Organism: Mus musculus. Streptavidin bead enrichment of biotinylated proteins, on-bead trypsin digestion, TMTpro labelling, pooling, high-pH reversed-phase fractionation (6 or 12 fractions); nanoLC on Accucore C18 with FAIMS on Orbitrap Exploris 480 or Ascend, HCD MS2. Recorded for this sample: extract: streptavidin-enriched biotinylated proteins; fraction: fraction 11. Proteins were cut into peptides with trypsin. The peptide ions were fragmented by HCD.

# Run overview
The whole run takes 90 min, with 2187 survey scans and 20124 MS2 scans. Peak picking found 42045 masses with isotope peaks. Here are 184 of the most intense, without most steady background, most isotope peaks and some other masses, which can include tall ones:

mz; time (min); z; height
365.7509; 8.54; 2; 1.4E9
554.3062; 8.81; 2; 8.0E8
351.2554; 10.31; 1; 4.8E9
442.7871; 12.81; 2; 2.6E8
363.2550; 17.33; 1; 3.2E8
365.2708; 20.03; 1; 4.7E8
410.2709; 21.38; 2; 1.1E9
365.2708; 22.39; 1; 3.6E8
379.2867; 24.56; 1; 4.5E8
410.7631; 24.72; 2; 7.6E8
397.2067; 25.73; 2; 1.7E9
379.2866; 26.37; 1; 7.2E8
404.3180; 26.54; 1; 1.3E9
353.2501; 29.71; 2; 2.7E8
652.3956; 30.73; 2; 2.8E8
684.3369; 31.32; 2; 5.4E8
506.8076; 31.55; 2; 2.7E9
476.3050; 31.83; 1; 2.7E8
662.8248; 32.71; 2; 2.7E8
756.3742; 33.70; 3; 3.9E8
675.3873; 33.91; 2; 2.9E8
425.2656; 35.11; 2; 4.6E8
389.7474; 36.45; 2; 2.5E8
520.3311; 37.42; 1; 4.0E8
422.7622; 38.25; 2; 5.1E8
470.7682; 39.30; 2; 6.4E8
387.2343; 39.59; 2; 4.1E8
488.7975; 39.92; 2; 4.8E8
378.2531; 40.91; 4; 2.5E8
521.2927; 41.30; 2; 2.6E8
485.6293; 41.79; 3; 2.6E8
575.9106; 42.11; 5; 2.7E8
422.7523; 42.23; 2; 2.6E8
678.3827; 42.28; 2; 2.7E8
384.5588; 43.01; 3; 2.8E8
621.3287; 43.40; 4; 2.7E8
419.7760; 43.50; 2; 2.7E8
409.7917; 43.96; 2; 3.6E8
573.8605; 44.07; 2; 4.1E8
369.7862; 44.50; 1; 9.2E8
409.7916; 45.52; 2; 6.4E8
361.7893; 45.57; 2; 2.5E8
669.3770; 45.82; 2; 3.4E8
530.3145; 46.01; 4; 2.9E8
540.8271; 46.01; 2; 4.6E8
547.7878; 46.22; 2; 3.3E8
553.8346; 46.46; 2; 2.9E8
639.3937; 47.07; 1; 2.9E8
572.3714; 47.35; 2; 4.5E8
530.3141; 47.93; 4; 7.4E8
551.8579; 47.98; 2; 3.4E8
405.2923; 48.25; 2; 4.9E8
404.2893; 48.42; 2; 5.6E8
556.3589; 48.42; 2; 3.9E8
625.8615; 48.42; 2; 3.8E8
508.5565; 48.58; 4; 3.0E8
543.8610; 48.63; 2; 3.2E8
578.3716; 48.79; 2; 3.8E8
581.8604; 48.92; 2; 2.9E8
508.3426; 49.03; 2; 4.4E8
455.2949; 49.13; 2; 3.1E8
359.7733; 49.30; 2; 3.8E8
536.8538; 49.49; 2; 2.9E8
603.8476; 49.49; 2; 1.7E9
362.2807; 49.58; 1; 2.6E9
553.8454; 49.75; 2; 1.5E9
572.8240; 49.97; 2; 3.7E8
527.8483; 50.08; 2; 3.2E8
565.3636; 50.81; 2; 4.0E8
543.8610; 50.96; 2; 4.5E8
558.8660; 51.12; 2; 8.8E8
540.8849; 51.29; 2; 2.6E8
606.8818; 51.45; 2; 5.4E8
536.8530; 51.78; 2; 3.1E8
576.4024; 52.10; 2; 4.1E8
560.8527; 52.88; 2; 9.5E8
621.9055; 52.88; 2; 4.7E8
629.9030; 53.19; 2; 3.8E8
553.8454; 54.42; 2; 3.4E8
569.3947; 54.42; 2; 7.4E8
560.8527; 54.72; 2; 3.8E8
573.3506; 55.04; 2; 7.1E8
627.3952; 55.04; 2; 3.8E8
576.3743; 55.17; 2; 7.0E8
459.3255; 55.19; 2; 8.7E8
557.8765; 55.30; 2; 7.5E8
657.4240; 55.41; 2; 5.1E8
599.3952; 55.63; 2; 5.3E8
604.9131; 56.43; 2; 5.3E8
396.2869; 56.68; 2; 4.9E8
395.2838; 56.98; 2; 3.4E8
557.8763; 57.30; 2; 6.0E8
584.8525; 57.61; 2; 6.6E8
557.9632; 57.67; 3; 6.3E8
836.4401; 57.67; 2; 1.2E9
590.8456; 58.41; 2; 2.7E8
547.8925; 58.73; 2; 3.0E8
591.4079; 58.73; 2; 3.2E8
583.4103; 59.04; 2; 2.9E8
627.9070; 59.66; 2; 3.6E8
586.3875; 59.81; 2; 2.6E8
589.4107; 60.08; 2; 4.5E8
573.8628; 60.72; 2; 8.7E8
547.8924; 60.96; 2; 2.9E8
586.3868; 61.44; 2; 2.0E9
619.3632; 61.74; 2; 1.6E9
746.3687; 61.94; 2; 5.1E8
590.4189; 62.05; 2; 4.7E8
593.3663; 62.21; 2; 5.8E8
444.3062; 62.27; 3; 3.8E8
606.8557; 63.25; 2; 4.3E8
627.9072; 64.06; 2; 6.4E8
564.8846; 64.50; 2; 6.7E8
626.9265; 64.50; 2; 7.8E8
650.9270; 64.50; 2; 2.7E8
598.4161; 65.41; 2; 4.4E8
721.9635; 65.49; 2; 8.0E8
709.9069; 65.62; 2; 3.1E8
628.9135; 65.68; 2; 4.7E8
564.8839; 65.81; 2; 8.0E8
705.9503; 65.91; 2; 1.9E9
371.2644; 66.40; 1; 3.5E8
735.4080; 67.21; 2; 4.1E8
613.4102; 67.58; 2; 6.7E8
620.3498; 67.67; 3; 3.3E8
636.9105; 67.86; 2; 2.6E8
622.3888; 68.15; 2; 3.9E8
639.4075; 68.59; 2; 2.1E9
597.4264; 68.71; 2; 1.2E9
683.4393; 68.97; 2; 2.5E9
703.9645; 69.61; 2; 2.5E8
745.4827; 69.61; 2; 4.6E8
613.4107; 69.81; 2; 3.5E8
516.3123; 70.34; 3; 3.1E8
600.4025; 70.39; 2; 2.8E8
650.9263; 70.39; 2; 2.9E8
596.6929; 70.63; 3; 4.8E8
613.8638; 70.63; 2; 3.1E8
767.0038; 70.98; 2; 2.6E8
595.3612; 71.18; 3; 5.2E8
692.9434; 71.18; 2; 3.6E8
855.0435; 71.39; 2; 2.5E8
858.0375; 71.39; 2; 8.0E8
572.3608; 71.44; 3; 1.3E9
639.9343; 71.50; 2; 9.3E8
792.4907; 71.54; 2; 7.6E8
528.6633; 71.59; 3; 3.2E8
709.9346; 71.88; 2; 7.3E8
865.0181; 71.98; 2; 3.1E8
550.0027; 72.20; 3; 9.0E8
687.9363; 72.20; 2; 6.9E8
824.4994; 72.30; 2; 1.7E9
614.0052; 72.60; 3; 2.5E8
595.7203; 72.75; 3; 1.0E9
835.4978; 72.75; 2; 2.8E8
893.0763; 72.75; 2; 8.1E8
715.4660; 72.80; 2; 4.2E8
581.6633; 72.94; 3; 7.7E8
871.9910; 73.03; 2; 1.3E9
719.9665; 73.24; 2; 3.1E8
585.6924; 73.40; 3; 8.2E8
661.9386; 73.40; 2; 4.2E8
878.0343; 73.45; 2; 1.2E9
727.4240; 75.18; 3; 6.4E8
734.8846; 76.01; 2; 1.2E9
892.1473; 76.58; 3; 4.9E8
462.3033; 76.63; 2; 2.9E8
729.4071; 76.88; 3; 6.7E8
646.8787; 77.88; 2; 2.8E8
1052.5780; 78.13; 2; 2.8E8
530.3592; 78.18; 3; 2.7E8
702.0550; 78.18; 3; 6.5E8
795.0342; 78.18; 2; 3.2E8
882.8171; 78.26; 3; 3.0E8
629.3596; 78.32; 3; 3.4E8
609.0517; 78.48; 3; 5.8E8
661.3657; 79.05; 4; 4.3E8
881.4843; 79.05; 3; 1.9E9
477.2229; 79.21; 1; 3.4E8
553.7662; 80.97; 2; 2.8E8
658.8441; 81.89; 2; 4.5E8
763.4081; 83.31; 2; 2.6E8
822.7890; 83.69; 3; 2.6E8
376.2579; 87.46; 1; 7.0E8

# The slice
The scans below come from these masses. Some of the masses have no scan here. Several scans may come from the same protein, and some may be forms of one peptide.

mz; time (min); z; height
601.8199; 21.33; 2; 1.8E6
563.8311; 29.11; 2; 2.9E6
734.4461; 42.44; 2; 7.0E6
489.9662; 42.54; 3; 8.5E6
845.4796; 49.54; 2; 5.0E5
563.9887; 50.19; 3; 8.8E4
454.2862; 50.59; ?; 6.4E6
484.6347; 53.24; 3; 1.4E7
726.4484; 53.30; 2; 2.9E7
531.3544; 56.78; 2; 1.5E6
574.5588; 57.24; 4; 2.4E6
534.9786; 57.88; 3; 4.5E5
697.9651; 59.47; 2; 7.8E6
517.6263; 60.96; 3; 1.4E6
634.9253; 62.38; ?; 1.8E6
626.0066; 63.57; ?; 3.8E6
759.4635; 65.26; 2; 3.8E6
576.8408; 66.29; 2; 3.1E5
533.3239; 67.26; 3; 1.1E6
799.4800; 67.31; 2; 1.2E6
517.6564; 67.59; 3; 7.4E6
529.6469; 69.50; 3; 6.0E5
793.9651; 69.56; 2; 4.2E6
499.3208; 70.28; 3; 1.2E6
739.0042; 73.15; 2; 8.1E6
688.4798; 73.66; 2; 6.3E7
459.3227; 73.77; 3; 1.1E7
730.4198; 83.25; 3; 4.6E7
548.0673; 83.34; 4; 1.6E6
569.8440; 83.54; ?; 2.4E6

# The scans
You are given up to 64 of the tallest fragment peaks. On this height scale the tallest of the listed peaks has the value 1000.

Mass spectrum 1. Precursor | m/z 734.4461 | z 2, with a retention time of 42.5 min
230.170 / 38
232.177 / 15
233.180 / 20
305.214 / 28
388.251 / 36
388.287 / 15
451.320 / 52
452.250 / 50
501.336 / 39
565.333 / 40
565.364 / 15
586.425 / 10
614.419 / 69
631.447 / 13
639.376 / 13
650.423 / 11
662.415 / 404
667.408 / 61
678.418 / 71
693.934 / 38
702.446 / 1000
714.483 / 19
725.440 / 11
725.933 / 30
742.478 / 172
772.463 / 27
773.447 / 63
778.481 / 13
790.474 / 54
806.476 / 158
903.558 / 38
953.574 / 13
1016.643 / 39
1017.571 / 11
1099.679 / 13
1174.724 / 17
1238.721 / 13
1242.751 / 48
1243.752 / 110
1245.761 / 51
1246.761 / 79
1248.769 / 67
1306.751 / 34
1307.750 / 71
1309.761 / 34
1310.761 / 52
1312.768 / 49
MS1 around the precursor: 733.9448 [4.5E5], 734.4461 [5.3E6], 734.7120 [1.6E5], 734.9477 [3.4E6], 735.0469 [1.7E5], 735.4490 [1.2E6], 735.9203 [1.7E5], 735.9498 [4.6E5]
Peaks accounted for:
ion	m/z
y1+ +K[+304.2071]	451.320
y2+ +N	565.364
y3+ +P	662.415
y4+ +Q	790.474
y5+ +L	903.558
y6+ +L	1016.643
b1+ +[+304.2071]-M[+15.9949]	452.250
b2+ +L	565.333
b3+ +L	678.418
b4+ +Q	806.476
b6+ +PN	1017.571
y4-H2O+	772.463
y4-NH3+	773.447
b2-CH4SO+	501.336
b3-CH4SO+	614.419
b4-CH4SO+	742.478
b6-CH4SO+	953.574
a3+	650.423
a4+	778.481
parent-CH4SO++	702.446
parent-H2O++	725.440
parent-NH3++	725.933
cleaved tag	305.214
Top candidate: [+304.2071]-M[+15.9949]LLQPNK[+304.2071] 0.99

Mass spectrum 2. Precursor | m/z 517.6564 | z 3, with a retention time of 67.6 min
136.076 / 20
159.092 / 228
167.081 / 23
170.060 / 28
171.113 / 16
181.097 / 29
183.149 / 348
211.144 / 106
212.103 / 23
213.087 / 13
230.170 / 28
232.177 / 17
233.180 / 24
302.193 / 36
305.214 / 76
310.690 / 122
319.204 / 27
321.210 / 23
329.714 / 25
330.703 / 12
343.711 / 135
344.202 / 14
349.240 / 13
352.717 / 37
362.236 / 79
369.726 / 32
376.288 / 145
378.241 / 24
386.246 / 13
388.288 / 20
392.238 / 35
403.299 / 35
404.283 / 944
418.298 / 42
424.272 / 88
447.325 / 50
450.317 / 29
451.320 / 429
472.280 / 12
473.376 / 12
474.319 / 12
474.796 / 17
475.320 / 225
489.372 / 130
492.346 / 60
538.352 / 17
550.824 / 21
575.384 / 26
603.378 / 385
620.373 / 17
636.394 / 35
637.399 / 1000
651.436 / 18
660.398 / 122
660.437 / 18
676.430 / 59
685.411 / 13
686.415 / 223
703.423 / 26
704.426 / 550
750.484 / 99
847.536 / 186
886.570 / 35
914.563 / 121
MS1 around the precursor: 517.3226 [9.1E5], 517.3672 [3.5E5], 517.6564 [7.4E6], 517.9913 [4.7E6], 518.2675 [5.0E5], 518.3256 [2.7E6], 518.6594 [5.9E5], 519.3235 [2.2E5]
Peaks accounted for:
ion	m/z
y1+ +K[+304.2071]	451.320
y2+ +W	637.399
y2++	319.204
y3+ +I	750.484
y4+ +P	847.536
y4++	424.272
y5++ +T	474.796
b1+ +[+304.2071]-G	362.236
b2+ +L	475.320
b3+ +Q	603.378
b4+ +T	704.426
b6+ +PI	914.563
y2-NH3+	620.373
y2-NH3++	310.690
b4-H2O+	686.415
a2+	447.325
a3+	575.384
a4+	676.430
a6+	886.570
PI-CO internal	183.149
PI internal	211.144
W immonium	159.092
cleaved tag	305.214
Top candidate: [+304.2071]-GLQTPIWK[+304.2071] 0.99

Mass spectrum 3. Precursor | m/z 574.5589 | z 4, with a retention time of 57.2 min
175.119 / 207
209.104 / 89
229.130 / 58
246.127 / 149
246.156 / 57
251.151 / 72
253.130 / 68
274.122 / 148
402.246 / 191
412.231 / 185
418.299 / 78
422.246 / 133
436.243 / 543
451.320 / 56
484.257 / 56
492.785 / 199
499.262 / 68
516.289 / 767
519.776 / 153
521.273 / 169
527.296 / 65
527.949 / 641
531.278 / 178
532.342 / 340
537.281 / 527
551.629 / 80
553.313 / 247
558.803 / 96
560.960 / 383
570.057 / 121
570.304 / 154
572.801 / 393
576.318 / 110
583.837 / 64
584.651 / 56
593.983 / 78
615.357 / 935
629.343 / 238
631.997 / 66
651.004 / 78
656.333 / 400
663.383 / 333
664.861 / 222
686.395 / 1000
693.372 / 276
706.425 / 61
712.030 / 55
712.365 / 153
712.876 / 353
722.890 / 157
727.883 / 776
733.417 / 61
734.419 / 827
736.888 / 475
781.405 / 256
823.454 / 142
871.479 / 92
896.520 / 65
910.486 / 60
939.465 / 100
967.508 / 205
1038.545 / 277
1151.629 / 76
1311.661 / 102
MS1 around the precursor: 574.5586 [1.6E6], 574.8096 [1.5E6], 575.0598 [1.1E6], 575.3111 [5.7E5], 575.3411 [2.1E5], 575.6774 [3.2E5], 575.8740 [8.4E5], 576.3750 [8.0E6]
Peaks accounted for:
ion	m/z
y1+ +R	175.119
y2+ +A	246.156
y4+ +GV	402.246
y5+ +N	516.289
y6+ +V	615.357
y7+ +A	686.395
y8+ +H	823.454
y8++	412.231
y9+ +S	910.486
y10+ +G	967.508
y10++	484.257
y11+ +A	1038.545
y11++	519.776
y12+ +I	1151.629
y12++	576.318
y13+ +C[+57.0215]	1311.661
y13++	656.333
y14++ +L	712.876
y15++ +H	781.405
y15+++	521.273
y18++ +NMA	939.465
b1+ +[+304.2071]-I	418.299
b2+ +N	532.342
b3+ +M	663.383
b4+ +A	734.419
b5+ +H	871.479
b5++	436.243
b6++ +L	492.785
b7++ +C[+57.0215]	572.801
b8++ +I	629.343
b9++ +A	664.861
b10++ +G	693.372
b11++ +S	736.888
b12+++ +H	537.281
b13+++ +A	560.960
b14+++ +V	593.983
b15+++ +N	631.997
b16+++ +G	651.004
y2-NH3+	229.130
y5-NH3+	499.262
b11-H2O++	727.883
a4+	706.425
parent-H2O++++	570.057
parent-NH3++++	570.304
AH internal	209.104
LC[+57.0215]-CO internal	246.127
HL internal	251.151
LC[+57.0215] internal	274.122
Top candidate: [+304.2071]-INMAHLC[+57.0215]IAGSHAVNGVAR 0.99

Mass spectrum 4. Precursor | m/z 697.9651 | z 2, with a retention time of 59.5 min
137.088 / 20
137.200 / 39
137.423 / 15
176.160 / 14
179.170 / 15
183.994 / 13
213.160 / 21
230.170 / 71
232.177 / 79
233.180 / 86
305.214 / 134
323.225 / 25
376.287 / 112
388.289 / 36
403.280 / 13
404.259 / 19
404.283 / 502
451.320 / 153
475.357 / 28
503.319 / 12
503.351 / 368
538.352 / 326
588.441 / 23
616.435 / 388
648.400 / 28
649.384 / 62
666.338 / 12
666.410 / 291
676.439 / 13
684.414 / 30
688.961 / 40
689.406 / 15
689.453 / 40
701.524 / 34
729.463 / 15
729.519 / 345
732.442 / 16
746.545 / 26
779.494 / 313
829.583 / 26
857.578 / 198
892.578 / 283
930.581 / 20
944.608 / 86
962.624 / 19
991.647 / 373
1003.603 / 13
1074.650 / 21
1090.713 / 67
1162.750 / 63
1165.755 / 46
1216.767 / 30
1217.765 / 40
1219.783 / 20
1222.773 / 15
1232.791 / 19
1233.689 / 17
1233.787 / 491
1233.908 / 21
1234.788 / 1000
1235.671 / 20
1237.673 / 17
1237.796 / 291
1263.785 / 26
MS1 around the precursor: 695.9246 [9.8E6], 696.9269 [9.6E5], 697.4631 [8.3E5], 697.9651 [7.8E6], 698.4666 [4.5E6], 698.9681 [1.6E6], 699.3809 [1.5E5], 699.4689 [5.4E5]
Peaks accounted for:
ion	m/z
y1+ +K[+304.2071]	451.320
y2+ +S	538.352
y3+ +Q	666.410
y4+ +L	779.494
y5+ +L	892.578
y6+ +V	991.647
b1+ +[+304.2071]-V	404.283
b2+ +V	503.351
b3+ +L	616.435
b4+ +L	729.519
b5+ +Q	857.578
b6+ +S	944.608
y3-H2O+	648.400
y3-NH3+	649.384
a1+	376.287
a2+	475.357
a3+	588.441
a4+	701.524
a5+	829.583
parent-H2O++	688.961
parent-NH3++	689.453
VL internal	213.160
cleaved tag	305.214
Top candidate: [+304.2071]-VVLLQSK[+304.2071] 0.99

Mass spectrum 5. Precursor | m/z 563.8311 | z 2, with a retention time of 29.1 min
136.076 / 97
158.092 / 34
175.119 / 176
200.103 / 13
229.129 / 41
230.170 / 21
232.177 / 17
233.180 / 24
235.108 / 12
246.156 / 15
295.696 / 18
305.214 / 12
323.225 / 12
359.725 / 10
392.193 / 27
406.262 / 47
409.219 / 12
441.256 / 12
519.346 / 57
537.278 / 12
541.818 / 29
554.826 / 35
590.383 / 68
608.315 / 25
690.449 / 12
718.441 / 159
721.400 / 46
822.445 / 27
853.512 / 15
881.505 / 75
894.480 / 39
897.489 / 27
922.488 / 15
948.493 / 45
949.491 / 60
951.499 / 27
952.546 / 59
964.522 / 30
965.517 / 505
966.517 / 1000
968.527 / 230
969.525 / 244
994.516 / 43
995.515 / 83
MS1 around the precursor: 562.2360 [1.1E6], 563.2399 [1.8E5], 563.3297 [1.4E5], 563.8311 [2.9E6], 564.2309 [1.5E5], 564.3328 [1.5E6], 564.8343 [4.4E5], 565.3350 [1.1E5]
Peaks accounted for:
ion	m/z
y1+ +R	175.119
y2+ +A	246.156
y3+ +Y	409.219
y4+ +Q	537.278
y5+ +A	608.315
y6+ +I	721.400
b1+ +[+304.2071]-T	406.262
b2+ +I	519.346
b3+ +A	590.383
b4+ +Q	718.441
b5+ +Y	881.505
b6+ +A	952.546
y1-NH3+	158.092
y2-NH3+	229.129
y3-NH3+	392.193
a4+	690.449
a5+	853.512
parent-H2O++	554.826
Y immonium	136.076
cleaved tag	305.214
Top candidate: [+304.2071]-TIAQYAR 0.99

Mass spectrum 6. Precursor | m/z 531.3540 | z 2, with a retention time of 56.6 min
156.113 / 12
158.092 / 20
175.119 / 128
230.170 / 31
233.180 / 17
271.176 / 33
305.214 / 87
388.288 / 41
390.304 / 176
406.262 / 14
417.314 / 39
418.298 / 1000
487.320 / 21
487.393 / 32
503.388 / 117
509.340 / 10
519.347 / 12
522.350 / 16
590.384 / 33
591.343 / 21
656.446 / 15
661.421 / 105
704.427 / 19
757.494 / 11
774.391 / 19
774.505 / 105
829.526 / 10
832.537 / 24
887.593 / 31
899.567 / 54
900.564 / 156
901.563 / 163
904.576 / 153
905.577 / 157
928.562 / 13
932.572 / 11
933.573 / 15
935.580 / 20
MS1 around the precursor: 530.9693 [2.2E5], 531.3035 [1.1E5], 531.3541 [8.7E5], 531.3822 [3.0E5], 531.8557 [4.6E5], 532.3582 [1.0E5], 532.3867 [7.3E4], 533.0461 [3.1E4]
Peaks accounted for:
ion	m/z
y1+ +R	175.119
y6+	656.446
b1+ +[+304.2071]-T	406.262
b2+ +L	519.347
b3+ +A	590.384
b4+ +A	661.421
b5+ +I	774.505
b6+ +I	887.593
y1-NH3+	158.092
y2-NH3+	271.176
parent-H2O++	522.350
cleaved tag	305.214
Top candidate: [+304.2071]-TLAAIIR 0.99

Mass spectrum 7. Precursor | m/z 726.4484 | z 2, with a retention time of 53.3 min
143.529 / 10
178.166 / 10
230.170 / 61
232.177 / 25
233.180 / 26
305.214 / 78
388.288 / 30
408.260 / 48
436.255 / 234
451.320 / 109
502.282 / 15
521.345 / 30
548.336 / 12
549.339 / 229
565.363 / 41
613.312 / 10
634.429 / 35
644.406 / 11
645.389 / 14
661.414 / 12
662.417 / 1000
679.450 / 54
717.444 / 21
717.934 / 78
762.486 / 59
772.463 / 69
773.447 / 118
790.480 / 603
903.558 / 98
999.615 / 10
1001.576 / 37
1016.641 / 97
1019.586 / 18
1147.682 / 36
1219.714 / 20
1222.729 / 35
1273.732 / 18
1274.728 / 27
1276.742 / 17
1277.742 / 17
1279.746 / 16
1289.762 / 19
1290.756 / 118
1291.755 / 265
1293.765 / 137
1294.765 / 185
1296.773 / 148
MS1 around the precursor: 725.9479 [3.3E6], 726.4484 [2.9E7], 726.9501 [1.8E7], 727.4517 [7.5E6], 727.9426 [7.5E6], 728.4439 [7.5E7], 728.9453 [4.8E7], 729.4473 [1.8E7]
Compared with scan 1, the neutral mass is about 16.00 Da lighter. Recurring here: scan 1's y1+, y2+, y5+ and y6+. Shifted by that mass: that scan's b1+ to 436.255, b2+ to 549.339, b3+ to 662.417, b4+ to 790.480, b6+ to 1001.576.
Peaks accounted for:
ion	m/z
y1+ +K[+304.2071]	451.320
y2+ +N	565.363
y5+ +LQP	903.558
y6+ +L	1016.641
b1+ +[+304.2071]-M	436.255
b2+ +L	549.339
b3+ +L	662.417
b4+ +Q	790.480
b6+ +PN	1001.576
y2-NH3+	548.336
y3-NH3+	645.389
y6-NH3+	999.615
b3-H2O+	644.406
b4-H2O+	772.463
a1+	408.260
a2+	521.345
a3+	634.429
a4+	762.486
parent-H2O++	717.444
parent-NH3++	717.934
cleaved tag	305.214
Top candidate: [+304.2071]-MLLQPNK[+304.2071] 0.99

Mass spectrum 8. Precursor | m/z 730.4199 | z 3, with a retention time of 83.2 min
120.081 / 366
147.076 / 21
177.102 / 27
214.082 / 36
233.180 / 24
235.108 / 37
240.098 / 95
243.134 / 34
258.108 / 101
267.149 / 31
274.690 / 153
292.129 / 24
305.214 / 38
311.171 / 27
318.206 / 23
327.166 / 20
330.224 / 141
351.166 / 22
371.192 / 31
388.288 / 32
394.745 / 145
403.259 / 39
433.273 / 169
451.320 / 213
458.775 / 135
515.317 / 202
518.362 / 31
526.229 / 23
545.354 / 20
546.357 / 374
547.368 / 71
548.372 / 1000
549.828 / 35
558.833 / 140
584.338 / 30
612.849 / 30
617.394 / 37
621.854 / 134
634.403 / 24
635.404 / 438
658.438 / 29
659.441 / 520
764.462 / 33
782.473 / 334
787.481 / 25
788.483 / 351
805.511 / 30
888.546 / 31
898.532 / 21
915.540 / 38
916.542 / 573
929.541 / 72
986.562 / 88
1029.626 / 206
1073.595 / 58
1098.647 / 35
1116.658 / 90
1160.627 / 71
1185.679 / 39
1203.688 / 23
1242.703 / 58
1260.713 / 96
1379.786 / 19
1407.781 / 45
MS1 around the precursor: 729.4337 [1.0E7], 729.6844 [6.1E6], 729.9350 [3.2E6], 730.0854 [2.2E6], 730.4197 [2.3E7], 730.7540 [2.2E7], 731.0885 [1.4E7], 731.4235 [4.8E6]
Peaks accounted for:
ion	m/z
y1+ +K[+304.2071]	451.320
y2+ +P	548.372
y2++	274.690
y3+ +S	635.404
y3++	318.206
y4+ +F	782.473
y5+ +F	929.541
y6+ +G	986.562
y7+ +S	1073.595
y8+ +S	1160.627
b1+ +[+304.2071]-Q	433.273
b2+ +I	546.357
b3+ +I	659.441
b4+ +E	788.483
b5+ +Q	916.542
b6+ +L	1029.626
b7+ +S	1116.658
b8+ +S	1203.688
b9+ +G	1260.713
b10+ +F	1407.781
y3-H2O+	617.394
y4-H2O+	764.462
b5-H2O+	898.532
b7-H2O+	1098.647
b8-H2O+	1185.679
b9-H2O+	1242.703
a2+	518.362
a5+	888.546
a10+	1379.786
FS internal	235.108
EQ-H2O internal	240.098
IE internal	243.134
EQ internal	258.108
SGF internal	292.129
IEQ internal	371.192
F immonium	120.081
cleaved tag	305.214
Top candidate: [+304.2071]-QIIEQLSSGFFSPK[+304.2071] 0.99

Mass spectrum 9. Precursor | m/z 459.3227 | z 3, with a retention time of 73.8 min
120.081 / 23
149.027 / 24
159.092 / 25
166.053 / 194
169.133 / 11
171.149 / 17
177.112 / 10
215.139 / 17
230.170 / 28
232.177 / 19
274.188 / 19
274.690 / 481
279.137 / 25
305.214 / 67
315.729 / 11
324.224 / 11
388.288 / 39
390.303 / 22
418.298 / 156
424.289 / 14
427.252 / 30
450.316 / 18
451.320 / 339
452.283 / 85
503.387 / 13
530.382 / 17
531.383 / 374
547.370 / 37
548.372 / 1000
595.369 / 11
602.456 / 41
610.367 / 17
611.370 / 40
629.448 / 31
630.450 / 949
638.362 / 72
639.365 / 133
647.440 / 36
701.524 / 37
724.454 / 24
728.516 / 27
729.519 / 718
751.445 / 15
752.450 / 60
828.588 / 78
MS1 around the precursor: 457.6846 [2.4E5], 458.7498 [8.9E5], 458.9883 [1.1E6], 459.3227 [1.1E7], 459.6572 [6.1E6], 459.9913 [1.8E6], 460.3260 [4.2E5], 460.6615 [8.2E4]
Peaks accounted for:
ion	m/z
y1+ +K[+304.2071]	451.320
y2+ +P	548.372
y2++	274.690
y3+ +V	647.440
y3++	324.224
b1+ +[+304.2071]-L	418.298
b2+ +L	531.383
b3+ +V	630.450
b4+ +V	729.519
b5+ +V	828.588
a1+	390.303
a2+	503.387
a3+	602.456
a4+	701.524
cleaved tag	305.214
Top candidate: [+304.2071]-LLVVVPK[+304.2071] 0.99

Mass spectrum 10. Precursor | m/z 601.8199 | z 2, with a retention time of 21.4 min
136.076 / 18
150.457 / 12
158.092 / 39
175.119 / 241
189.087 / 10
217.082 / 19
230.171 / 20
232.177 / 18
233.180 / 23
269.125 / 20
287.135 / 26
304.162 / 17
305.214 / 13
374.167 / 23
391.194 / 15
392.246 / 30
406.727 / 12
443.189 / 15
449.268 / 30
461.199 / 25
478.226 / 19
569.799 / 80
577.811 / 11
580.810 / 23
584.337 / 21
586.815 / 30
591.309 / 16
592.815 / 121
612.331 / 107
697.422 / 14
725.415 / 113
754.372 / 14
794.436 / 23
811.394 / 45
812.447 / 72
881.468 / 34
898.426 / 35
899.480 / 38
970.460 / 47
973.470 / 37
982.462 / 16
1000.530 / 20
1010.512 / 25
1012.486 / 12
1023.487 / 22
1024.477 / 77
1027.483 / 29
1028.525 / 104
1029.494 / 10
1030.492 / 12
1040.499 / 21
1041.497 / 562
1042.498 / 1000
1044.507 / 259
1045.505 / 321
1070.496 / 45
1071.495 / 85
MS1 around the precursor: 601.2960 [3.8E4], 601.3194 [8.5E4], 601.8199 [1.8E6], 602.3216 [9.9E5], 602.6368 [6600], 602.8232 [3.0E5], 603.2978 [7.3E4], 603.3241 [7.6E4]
Peaks accounted for:
ion	m/z
y1+ +R	175.119
y2+ +E	304.162
y3+ +S	391.194
y4+ +S	478.226
y5+ +L	591.309
y6+ +Y	754.372
y7+ +G	811.394
b1+ +[+304.2071]-S	392.246
b2+ +G	449.268
b3+ +Y	612.331
b4+ +L	725.415
b5+ +S	812.447
b6+ +S	899.480
b7+ +E	1028.525
y1-NH3+	158.092
y2-NH3+	287.135
y3-NH3+	374.167
y4-NH3+	461.199
b5-H2O+	794.436
b6-H2O+	881.468
b7-H2O+	1010.512
a3+	584.337
a4+	697.422
a7+	1000.530
parent-H2O++	592.815
Y immonium	136.076
cleaved tag	305.214
Top candidate: [+304.2071]-SGYLSSER 0.99

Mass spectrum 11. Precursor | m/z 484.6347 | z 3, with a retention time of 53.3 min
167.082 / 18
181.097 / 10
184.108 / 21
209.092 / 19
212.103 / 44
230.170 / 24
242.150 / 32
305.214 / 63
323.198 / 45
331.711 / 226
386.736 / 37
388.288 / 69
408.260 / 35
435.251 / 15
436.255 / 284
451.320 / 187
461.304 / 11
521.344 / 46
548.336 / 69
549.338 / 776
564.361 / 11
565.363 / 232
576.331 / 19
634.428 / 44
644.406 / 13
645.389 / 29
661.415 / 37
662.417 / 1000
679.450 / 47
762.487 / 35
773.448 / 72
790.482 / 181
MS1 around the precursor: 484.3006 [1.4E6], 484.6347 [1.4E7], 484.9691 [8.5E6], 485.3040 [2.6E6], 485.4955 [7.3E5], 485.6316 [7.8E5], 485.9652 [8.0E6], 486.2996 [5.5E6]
Same neutral mass as scan 7, in a different charge state and at about the same time. The peaks in common include scan 7's b1+, b2+, b3+, b4+, y1+ and y2+.
Peaks accounted for:
ion	m/z
y1+ +K[+304.2071]	451.320
y2+ +N	565.363
y3++ +P	331.711
b1+ +[+304.2071]-M	436.255
b2+ +L	549.338
b3+ +L	662.417
b4+ +Q	790.482
y2-NH3+	548.336
y3-H2O+	644.406
y3-NH3+	645.389
y3-NH3++	323.198
b4-NH3+	773.448
a1+	408.260
a2+	521.344
a3+	634.428
a4+	762.487
PN-CO internal	184.108
PN internal	212.103
LQ internal	242.150
cleaved tag	305.214
Top candidate: [+304.2071]-MLLQPNK[+304.2071] 0.99

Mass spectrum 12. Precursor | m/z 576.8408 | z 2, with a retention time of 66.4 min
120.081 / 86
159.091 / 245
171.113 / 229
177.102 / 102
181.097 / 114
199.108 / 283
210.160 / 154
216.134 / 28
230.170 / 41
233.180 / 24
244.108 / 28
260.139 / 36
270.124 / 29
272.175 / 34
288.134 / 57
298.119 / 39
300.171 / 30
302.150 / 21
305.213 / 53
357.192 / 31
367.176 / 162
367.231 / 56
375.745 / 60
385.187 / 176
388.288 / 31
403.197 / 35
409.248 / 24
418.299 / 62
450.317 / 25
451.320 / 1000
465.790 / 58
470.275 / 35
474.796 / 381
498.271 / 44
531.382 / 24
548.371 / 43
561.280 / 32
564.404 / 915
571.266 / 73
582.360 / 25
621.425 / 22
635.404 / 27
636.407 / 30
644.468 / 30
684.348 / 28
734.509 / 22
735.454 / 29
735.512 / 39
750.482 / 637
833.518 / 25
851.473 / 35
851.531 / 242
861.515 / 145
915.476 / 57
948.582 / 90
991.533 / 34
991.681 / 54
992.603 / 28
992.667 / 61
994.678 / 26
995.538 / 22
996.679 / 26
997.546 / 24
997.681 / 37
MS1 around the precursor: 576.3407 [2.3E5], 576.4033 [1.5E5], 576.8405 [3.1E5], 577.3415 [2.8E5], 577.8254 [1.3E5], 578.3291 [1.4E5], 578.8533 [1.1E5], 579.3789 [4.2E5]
Peaks accounted for:
ion	m/z
y1+ +K[+304.2071]	451.320
y2+ +L	564.404
y3+ +W	750.482
y4+ +T	851.531
y5+ +P	948.582
y5++	474.796
b3+ +GFP	302.150
b4+ +T	403.197
y4-H2O+	833.518
y5-H2O++	465.790
b4-H2O+	385.187
b5-H2O+	571.266
b6-H2O+	684.348
a2+	177.102
PT-CO internal	171.113
PT-H2O internal	181.097
PT internal	199.108
TW-CO internal	260.139
TW-H2O internal	270.124
WL-CO internal	272.175
TW internal	288.134
WL internal	300.171
PTWL internal	498.271
F immonium	120.081
W immonium	159.091
cleaved tag	305.213
Top candidate: GFPTWLK[+304.2071] 0.98

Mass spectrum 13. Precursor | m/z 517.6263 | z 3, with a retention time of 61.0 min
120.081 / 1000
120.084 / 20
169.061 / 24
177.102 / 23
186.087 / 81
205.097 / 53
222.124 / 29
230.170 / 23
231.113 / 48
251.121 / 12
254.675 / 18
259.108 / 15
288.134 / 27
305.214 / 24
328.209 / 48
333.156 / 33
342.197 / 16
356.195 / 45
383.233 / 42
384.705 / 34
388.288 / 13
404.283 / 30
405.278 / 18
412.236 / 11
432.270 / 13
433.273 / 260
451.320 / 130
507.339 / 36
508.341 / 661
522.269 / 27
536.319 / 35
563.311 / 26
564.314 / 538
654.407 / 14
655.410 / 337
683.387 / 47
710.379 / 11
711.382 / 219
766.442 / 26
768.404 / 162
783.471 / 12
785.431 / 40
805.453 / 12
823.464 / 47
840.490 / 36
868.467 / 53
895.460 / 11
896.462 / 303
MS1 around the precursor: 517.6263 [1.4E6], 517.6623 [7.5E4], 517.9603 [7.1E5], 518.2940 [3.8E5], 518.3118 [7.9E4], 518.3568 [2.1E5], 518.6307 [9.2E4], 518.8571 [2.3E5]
Peaks accounted for:
ion	m/z
y1+ +K[+304.2071]	451.320
y2+ +G	508.341
y2++	254.675
y3+ +F	655.410
y3++	328.209
y4+ +Q	783.471
y5+ +G	840.490
b1+ +[+304.2071]-Q	433.273
b2+ +M	564.314
b3+ +F	711.382
b4+ +G	768.404
b5+ +Q	896.462
y4-NH3+	766.442
y5-NH3+	823.464
y5-NH3++	412.236
a1+	405.278
a2+	536.319
a3+	683.387
a5+	868.467
FG-CO internal	177.102
GQ internal	186.087
FG internal	205.097
FGQ internal	333.156
F immonium	120.081
cleaved tag	305.214
Top candidate: [+304.2071]-QMFGQFGK[+304.2071] 0.99

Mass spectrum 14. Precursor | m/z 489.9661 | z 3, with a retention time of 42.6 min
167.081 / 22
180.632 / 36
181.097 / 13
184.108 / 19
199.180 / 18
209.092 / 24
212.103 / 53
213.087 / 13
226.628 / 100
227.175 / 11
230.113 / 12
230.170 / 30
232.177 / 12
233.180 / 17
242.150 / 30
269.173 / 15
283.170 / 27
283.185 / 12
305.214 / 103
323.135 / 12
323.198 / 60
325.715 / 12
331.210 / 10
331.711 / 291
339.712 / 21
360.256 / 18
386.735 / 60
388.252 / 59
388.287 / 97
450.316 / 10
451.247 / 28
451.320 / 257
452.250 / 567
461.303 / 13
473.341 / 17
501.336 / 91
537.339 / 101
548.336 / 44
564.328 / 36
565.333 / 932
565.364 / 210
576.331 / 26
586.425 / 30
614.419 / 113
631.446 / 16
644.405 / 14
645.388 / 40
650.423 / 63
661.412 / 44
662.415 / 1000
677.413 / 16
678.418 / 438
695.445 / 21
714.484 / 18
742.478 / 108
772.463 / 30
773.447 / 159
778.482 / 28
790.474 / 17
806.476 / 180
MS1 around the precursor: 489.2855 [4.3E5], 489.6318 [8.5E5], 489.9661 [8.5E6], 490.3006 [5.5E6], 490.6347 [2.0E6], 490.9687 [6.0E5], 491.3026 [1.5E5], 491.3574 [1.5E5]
The same neutral mass as scan 1, at another charge and at about the same time. The peaks in common include that scan's b1+, b2+, b3+, b4+, y1+, y2+, y3+ and y4+.
Peaks accounted for:
ion	m/z
y1+ +K[+304.2071]	451.320
y2+ +N	565.364
y2++	283.185
y3+ +P	662.415
y3++	331.711
y4+ +Q	790.474
b1+ +[+304.2071]-M[+15.9949]	452.250
b2+ +L	565.333
b3+ +L	678.418
b4+ +Q	806.476
y2-NH3+	548.336
y3-H2O+	644.405
y3-NH3+	645.388
y3-NH3++	323.198
y4-H2O+	772.463
y4-NH3+	773.447
b2-CH4SO+	501.336
b3-CH4SO+	614.419
b4-CH4SO+	742.478
a2+	537.339
a3+	650.423
a4+	778.482
PN-CO internal	184.108
LL-CO internal	199.180
PN internal	212.103
LL internal	227.175
LQ internal	242.150
cleaved tag	305.214
Top candidate: [+304.2071]-M[+15.9949]LLQPNK[+304.2071] 0.99

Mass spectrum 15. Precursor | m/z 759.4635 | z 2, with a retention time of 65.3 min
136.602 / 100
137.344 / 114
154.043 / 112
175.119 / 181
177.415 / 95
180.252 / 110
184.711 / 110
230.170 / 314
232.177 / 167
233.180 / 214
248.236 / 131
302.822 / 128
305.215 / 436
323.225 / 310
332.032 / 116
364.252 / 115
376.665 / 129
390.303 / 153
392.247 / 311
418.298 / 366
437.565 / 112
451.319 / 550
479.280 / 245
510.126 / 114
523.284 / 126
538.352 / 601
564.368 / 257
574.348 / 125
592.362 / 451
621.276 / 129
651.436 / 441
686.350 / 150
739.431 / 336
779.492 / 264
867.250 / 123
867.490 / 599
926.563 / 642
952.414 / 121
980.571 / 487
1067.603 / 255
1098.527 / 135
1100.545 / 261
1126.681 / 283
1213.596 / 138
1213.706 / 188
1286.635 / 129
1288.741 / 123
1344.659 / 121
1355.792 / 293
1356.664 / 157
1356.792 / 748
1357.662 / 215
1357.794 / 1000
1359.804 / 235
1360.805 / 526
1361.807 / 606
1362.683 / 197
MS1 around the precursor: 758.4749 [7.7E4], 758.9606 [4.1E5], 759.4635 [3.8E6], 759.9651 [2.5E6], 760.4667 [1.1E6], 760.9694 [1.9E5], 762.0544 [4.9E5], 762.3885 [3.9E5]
Peaks accounted for:
ion	m/z
y1+ +K[+304.2071]	451.319
y2+ +S	538.352
y3+ +I	651.436
y4+ +Q	779.492
y5+ +F	926.563
y7+ +SL	1126.681
b1+ +[+304.2071]-S	392.247
b2+ +S	479.280
b3+ +L	592.362
b4+ +F	739.431
b5+ +Q	867.490
b6+ +I	980.571
b7+ +S	1067.603
b3-H2O+	574.348
a1+	364.252
a3+	564.368
cleaved tag	305.215
Top candidate: [+304.2071]-SSLFQISK[+304.2071] 0.50; else [+304.2071]-SSIFQISK[+304.2071] 0.50

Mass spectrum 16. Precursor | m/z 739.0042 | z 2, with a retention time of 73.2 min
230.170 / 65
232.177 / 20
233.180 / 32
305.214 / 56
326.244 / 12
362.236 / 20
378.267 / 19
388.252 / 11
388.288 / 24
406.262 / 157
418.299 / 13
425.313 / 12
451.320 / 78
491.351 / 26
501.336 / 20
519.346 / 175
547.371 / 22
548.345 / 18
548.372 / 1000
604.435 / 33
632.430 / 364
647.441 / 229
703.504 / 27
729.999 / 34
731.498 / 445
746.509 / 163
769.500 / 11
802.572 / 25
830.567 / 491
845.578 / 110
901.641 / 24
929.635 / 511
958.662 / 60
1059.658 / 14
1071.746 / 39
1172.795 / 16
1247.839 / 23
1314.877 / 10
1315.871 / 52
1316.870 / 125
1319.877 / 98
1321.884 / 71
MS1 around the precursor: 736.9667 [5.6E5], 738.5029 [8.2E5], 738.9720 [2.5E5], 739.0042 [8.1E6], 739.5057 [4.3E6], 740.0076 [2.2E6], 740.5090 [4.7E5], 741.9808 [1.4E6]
Against scan 9, this peptide measures about 101.05 Da heavier. Recurring here: that scan's y1+, y2+ and y3+. Shifted by that mass: that scan's b1+ to 519.346 (b2+ here), b2+ to 632.430 (b3+ here), b3+ to 731.498 (b4+ here), b4+ to 830.567 (b5+ here), b5+ to 929.635 (b6+ here).
Peaks accounted for:
ion	m/z
y1+ +K[+304.2071]	451.320
y2+ +P	548.372
y3+ +V	647.441
y4+ +V	746.509
y5+ +V	845.578
y6+ +L	958.662
y7+ +L	1071.746
b1+ +[+304.2071]-T	406.262
b2+ +L	519.346
b3+ +L	632.430
b4+ +V	731.498
b5+ +V	830.567
b6+ +V	929.635
b2-H2O+	501.336
a1+	378.267
a2+	491.351
a3+	604.435
a4+	703.504
a5+	802.572
a6+	901.641
parent-H2O++	729.999
LLV internal	326.244
LLVV internal	425.313
cleaved tag	305.214
Top candidate: [+304.2071]-TLLVVVPK[+304.2071] 0.99

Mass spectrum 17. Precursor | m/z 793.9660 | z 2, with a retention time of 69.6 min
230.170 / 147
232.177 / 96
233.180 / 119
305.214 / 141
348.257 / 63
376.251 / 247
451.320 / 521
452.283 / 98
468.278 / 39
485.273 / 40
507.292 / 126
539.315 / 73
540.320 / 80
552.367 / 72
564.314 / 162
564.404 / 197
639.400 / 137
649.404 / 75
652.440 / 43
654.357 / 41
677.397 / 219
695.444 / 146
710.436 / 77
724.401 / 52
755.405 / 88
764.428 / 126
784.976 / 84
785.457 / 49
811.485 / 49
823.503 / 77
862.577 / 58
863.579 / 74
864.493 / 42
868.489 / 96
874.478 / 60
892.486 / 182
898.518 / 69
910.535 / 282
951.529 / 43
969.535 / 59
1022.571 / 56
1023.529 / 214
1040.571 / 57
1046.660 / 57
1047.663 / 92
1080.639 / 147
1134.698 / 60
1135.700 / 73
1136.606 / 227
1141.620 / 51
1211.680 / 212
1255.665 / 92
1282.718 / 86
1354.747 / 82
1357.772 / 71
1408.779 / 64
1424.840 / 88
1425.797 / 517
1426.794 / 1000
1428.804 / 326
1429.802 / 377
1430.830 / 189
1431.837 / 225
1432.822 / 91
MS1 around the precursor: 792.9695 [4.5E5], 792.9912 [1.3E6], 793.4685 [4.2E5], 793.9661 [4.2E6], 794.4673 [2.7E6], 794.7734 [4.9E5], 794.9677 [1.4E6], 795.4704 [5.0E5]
Peaks accounted for:
ion	m/z
y1+ +K[+304.2071]	451.320
y2+ +L	564.404
y3+ +M	695.444
y4+ +Q	823.503
y5+ +S	910.535
y7+ +GI	1080.639
y8+ +M	1211.680
b1+ +[+304.2071]-A	376.251
b2+ +M	507.292
b3+ +G	564.314
b4+ +I	677.397
b5+ +S	764.428
b6+ +Q	892.486
b7+ +M	1023.529
b8+ +L	1136.606
b6-H2O+	874.478
a1+	348.257
a4+	649.404
a6+	864.493
parent-NH3++	785.457
cleaved tag	305.214
Top candidate: [+304.2071]-AMGISQMLK[+304.2071] 0.99

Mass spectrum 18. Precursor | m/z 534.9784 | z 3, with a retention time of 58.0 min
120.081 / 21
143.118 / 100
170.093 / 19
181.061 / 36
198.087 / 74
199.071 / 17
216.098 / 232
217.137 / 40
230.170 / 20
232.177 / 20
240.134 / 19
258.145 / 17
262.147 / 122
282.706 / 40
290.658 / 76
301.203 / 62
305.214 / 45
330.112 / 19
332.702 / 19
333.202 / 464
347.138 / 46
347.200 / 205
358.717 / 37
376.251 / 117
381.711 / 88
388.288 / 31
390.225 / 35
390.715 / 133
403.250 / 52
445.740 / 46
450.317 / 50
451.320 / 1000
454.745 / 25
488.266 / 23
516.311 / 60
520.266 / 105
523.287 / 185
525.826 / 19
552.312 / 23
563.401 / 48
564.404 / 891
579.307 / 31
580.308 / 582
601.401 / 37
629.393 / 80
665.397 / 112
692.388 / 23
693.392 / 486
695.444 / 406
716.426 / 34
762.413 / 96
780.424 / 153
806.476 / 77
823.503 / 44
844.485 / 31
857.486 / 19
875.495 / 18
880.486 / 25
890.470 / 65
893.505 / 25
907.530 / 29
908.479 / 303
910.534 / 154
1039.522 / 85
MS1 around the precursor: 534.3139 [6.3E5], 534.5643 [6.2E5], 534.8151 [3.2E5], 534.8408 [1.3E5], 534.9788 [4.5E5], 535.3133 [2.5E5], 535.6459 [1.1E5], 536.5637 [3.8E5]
Against scan 17, this peptide measures about 16.00 Da heavier. Recurring here: that scan's b1+, y1+, y2+, y3+, y4+ and y5+. Moved by the same mass: that scan's b2+ to 523.287, b3+ to 580.308, b4+ to 693.392, b5+ to 780.424, b6+ to 908.479.
Peaks accounted for:
ion	m/z
y1+ +K[+304.2071]	451.320
y2+ +L	564.404
y2++	282.706
y3+ +M	695.444
y4+ +Q	823.503
y5+ +S	910.534
b1+ +[+304.2071]-A	376.251
b2+ +M[+15.9949]	523.287
b3+ +G	580.308
b4+ +I	693.392
b5+ +S	780.424
b6+ +Q	908.479
b7+ +M	1039.522
y4-NH3+	806.476
y5-NH3+	893.505
b3-CH4SO+	516.311
b4-CH4SO+	629.393
b5-CH4SO+	716.426
b5-H2O+	762.413
b6-CH4SO+	844.485
b6-H2O+	890.470
a3+	552.312
a4+	665.397
a6+	880.486
SQ-H2O internal	198.087
SQ internal	216.098
GIS-H2O internal	240.134
GIS internal	258.145
SQM internal	347.138
cleaved tag	305.214
Top candidate: [+304.2071]-AM[+15.9949]GISQMLK[+304.2071] 0.99

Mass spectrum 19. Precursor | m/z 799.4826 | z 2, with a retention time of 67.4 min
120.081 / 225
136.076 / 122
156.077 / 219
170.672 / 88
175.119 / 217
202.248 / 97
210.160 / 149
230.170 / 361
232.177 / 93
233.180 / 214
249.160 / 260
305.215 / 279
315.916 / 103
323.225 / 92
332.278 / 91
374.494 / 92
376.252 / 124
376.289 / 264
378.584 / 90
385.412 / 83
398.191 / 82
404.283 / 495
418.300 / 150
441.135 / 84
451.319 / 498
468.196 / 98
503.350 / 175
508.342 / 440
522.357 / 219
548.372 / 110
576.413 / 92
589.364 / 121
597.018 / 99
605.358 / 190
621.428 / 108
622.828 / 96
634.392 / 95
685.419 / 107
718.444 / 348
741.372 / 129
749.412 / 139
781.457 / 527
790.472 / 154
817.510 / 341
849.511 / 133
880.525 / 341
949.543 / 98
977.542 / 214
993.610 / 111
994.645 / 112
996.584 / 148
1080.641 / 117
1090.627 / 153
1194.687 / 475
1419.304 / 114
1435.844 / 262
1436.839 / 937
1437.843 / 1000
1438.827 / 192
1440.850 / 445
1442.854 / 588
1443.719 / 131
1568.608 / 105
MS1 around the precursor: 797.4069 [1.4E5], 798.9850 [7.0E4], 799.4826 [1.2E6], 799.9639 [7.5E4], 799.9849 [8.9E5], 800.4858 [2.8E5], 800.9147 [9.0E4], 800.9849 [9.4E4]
Peaks accounted for:
ion	m/z
y1+ +K[+304.2071]	451.319
y2+ +G	508.342
y3+ +L	621.428
y4+ +C[+57.0215]	781.457
y5+ +V	880.525
y6+ +L	993.610
y7+ +S	1080.641
y8+ +N	1194.687
b1+ +[+304.2071]-V	404.283
b3+ +NS	605.358
b4+ +L	718.444
b5+ +V	817.510
b6+ +C[+57.0215]	977.542
b7+ +L	1090.627
a1+	376.289
a6+	949.543
parent-H2O++	790.472
cleaved tag	305.215
Top candidate: [+304.2071]-VNSLVC[+57.0215]LGK[+304.2071] 0.99

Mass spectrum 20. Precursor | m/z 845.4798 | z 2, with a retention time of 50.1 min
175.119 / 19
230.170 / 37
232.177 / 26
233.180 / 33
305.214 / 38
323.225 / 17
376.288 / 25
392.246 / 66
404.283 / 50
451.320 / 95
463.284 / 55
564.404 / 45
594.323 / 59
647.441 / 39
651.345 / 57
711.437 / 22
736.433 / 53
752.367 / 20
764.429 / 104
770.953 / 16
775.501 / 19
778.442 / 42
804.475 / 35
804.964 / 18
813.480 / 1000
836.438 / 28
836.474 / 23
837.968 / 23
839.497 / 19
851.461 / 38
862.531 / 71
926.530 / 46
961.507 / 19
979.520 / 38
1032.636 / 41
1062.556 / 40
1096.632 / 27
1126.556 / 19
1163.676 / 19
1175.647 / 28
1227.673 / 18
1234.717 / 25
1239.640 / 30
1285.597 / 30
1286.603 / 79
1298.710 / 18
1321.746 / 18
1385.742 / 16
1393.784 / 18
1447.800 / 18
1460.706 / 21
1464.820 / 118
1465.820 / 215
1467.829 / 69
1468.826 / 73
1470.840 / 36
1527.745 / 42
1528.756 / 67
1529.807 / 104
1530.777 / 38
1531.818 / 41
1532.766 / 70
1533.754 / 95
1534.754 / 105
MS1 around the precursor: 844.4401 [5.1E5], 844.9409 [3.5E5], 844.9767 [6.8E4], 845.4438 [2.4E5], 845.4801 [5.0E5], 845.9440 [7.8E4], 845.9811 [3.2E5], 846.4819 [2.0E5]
Against scan 18, this peptide measures about 87.03 Da heavier. Shared peaks include scan 18's y1+ and y2+. Shifted by that mass: scan 18's b1+ to 463.284 (b2+ here), b7+ to 1126.556 (b8+ here).
Peaks accounted for:
ion	m/z
y1+ +K[+304.2071]	451.320
y2+ +L	564.404
y3+ +M[+15.9949]	711.437
y4+ +Q	839.497
y5+ +S	926.530
y7+ +GI	1096.632
y8+ +M	1227.673
y9+ +A	1298.710
b1+ +[+304.2071]-S	392.246
b2+ +A	463.284
b3+ +M	594.323
b4+ +G	651.345
b5+ +I	764.429
b6+ +S	851.461
b7+ +Q	979.520
b8+ +M[+15.9949]	1126.556
b9+ +L	1239.640
y3-CH4SO+	647.441
y4-CH4SO+	775.501
y5-CH4SO+	862.531
y7-CH4SO+	1032.636
y8-CH4SO+	1163.676
y9-CH4SO+	1234.717
b7-H2O+	961.507
b8-CH4SO+	1062.556
b9-CH4SO+	1175.647
a5+	736.433
parent-CH4SO++	813.480
parent-H2O++	836.474
cleaved tag	305.214
Top candidate: [+304.2071]-SAMGISQM[+15.9949]LK[+304.2071] 0.99

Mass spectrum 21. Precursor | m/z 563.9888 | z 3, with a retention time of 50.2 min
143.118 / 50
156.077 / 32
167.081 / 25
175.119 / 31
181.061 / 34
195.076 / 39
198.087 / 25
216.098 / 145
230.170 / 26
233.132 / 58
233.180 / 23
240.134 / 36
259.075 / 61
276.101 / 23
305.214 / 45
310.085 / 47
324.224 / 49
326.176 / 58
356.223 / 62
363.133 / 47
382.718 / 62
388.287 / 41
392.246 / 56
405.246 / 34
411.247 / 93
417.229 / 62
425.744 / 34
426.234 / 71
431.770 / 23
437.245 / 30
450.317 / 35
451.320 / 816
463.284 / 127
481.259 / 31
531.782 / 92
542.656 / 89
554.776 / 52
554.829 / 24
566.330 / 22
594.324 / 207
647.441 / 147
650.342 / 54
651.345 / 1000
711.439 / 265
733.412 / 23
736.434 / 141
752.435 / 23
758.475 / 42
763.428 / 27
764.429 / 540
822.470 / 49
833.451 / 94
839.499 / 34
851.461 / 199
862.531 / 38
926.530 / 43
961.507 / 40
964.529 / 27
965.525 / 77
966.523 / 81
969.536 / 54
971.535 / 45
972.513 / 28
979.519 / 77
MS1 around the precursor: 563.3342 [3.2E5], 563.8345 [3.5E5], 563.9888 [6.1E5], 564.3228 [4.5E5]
Same neutral mass as scan 20, in a different charge state and at about the same time. The peaks in common include that scan's b4+, b5+, b6+, b7+, y1+, y3+, y4+ and y5+.
Peaks accounted for:
ion	m/z
y1+ +K[+304.2071]	451.320
y3+ +M[+15.9949]L	711.439
y3++	356.223
y4+ +Q	839.499
y5+ +S	926.530
b1+ +[+304.2071]-S	392.246
b2+ +A	463.284
b3+ +M	594.324
b4+ +G	651.345
b5+ +I	764.429
b6+ +S	851.461
b7+ +Q	979.519
y3-CH4SO+	647.441
y3-CH4SO++	324.224
y4-NH3+	822.470
y5-CH4SO+	862.531
b6-H2O+	833.451
b7-H2O+	961.507
a3+	566.330
a5+	736.434
parent-CH4SO+++	542.656
SQ-H2O internal	198.087
SQ internal	216.098
QM[+15.9949] internal	276.101
SQM[+15.9949] internal	363.133
cleaved tag	305.214
Top candidate: [+304.2071]-SAMGISQM[+15.9949]LK[+304.2071] 0.99

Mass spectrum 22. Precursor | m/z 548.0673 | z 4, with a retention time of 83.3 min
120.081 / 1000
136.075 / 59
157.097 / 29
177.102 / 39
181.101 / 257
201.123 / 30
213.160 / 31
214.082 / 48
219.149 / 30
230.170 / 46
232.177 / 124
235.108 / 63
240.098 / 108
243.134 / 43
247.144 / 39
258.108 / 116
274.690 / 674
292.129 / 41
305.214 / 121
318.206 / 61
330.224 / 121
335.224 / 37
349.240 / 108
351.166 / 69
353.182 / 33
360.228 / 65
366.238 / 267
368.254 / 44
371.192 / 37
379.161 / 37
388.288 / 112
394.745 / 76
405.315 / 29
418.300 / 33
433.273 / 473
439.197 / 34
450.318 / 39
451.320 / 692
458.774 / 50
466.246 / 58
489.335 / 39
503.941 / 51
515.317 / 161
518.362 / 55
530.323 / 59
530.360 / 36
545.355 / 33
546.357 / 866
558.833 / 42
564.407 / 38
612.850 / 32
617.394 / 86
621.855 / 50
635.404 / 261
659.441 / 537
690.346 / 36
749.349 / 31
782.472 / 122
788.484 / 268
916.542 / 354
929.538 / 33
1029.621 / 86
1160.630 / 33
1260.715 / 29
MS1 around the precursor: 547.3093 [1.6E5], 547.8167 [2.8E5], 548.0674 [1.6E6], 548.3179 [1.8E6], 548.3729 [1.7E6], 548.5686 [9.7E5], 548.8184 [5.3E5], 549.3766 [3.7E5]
The same neutral mass as scan 8, at another charge and at about the same time. The peaks in common include that scan's b9+, y1+, y2++, y3+, y3++, y4+, y5+ and y8+.
Peaks accounted for:
ion	m/z
y1+ +K[+304.2071]	451.320
y2++ +P	274.690
y3+ +S	635.404
y3++	318.206
y4+ +F	782.472
y5+ +F	929.538
y8+ +SSG	1160.630
b1+ +[+304.2071]-Q	433.273
b2+ +I	546.357
b3+ +I	659.441
b4+ +E	788.484
b5+ +Q	916.542
b6+ +L	1029.621
b9+ +SSG	1260.715
y2-H2O+	530.360
y3-H2O+	617.394
a2+	518.362
LS internal	201.123
FS internal	235.108
EQ-H2O internal	240.098
IE internal	243.134
EQ internal	258.108
SGF internal	292.129
IEQ-H2O internal	353.182
IEQ internal	371.192
SSGF internal	379.161
SGFF internal	439.197
F immonium	120.081
cleaved tag	305.214
Top candidate: [+304.2071]-QIIEQLSSGFFSPK[+304.2071] 0.99

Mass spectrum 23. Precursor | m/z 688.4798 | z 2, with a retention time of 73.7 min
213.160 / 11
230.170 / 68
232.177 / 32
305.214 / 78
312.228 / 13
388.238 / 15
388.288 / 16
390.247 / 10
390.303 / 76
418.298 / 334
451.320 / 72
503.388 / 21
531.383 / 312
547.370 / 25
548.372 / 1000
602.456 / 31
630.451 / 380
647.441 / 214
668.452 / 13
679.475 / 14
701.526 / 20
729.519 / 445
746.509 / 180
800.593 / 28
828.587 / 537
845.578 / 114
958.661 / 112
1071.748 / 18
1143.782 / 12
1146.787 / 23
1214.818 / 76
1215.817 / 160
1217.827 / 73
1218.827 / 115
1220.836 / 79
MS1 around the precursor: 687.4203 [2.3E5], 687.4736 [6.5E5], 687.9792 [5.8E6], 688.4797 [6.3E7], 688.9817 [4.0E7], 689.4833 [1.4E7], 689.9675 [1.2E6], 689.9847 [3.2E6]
The same neutral mass as scan 9, in a different charge state and at about the same time. Shared peaks include scan 9's b1+, b2+, b3+, b4+, b5+, y1+, y2+ and y3+.
Peaks accounted for:
ion	m/z
y1+ +K[+304.2071]	451.320
y2+ +P	548.372
y3+ +V	647.441
y4+ +V	746.509
y5+ +V	845.578
y6+ +L	958.661
b1+ +[+304.2071]-L	418.298
b2+ +L	531.383
b3+ +V	630.451
b4+ +V	729.519
b5+ +V	828.587
a1+	390.303
a2+	503.388
a3+	602.456
a4+	701.526
a5+	800.593
parent-H2O++	679.475
LV internal	213.160
LVV internal	312.228
cleaved tag	305.214
Top candidate: [+304.2071]-LLVVVPK[+304.2071] 0.99

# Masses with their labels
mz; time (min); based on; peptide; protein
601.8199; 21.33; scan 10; [+304.2071]-SGYLSSER; Ezr
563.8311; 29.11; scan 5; [+304.2071]-TIAQYAR; Pygm
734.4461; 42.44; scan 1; [+304.2071]-M[+15.9949]LLQPNK[+304.2071]; Atp6v1c1
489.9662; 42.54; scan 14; [+304.2071]-M[+15.9949]LLQPNK[+304.2071]; Atp6v1c1
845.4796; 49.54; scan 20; [+304.2071]-SAMGISQM[+15.9949]LK[+304.2071]; Rars1
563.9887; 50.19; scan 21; [+304.2071]-SAMGISQM[+15.9949]LK[+304.2071]; Rars1
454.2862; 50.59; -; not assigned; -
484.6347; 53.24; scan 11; [+304.2071]-MLLQPNK[+304.2071]; Atp6v1c1
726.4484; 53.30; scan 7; [+304.2071]-MLLQPNK[+304.2071]; Atp6v1c1
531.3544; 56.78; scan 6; [+304.2071]-TLAAIIR; Wasf3
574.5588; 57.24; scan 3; [+304.2071]-INMAHLC[+57.0215]IAGSHAVNGVAR; Pygm
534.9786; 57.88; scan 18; [+304.2071]-AM[+15.9949]GISQMLK[+304.2071]; Rars1
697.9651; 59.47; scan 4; [+304.2071]-VVLLQSK[+304.2071]; Rars1
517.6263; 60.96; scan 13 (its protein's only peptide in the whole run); [+304.2071]-QMFGQFGK[+304.2071]; Rbfox1 (or a close relative) (rests on one peptide)
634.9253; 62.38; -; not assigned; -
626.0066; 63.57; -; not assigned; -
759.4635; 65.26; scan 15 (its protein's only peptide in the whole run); [+304.2071]-SSLFQISK[+304.2071] (I or L uncertain); Adgrf5 (or a close relative) (rests on one peptide)
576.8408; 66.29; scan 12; GFPTWLK[+304.2071]; Ezr
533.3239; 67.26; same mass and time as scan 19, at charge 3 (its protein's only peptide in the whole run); [+304.2071]-VNSLVC[+57.0215]LGK[+304.2071]; Scyl2 (rests on one peptide)
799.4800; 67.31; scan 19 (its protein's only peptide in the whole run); [+304.2071]-VNSLVC[+57.0215]LGK[+304.2071]; Scyl2 (rests on one peptide)
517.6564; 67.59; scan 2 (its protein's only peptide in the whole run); [+304.2071]-GLQTPIWK[+304.2071]; Fuom (rests on one peptide)
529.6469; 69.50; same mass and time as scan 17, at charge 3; [+304.2071]-AMGISQMLK[+304.2071]; Rars1
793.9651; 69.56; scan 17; [+304.2071]-AMGISQMLK[+304.2071]; Rars1
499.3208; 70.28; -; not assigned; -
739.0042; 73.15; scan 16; [+304.2071]-TLLVVVPK[+304.2071]; Atp6v1c1
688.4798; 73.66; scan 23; [+304.2071]-LLVVVPK[+304.2071]; Atp6v1c1
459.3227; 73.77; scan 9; [+304.2071]-LLVVVPK[+304.2071]; Atp6v1c1
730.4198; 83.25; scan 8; [+304.2071]-QIIEQLSSGFFSPK[+304.2071]; Pygm
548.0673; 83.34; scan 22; [+304.2071]-QIIEQLSSGFFSPK[+304.2071]; Pygm
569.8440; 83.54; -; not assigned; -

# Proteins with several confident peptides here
- Scans 1, 7, 9, 11, 14, 16 and 23: 3 peptides of V-type proton ATPase subunit C 1 (Atp6v1c1, Q9Z1G3). These scans cover residues 184-191 and 319-325 of its 382 residues.
- Scans 3, 5, 8 and 22: 3 peptides of Glycogen phosphorylase, muscle form (Pygm, Q9WUB3). These scans cover residues 440-458, 741-754 and 817-823 of its 842 residues.
- Scans 4, 17, 18, 20 and 21: 3 peptides of Arginine--tRNA ligase, cytoplasmic (Rars1, Q9D0I9). These scans cover residues 117-126 and 294-300 of its 660 residues.
- Scans 10 and 12: 2 peptides of Ezrin (Ezr, P26040). These scans cover residues 54-60 and 144-151 of its 586 residues.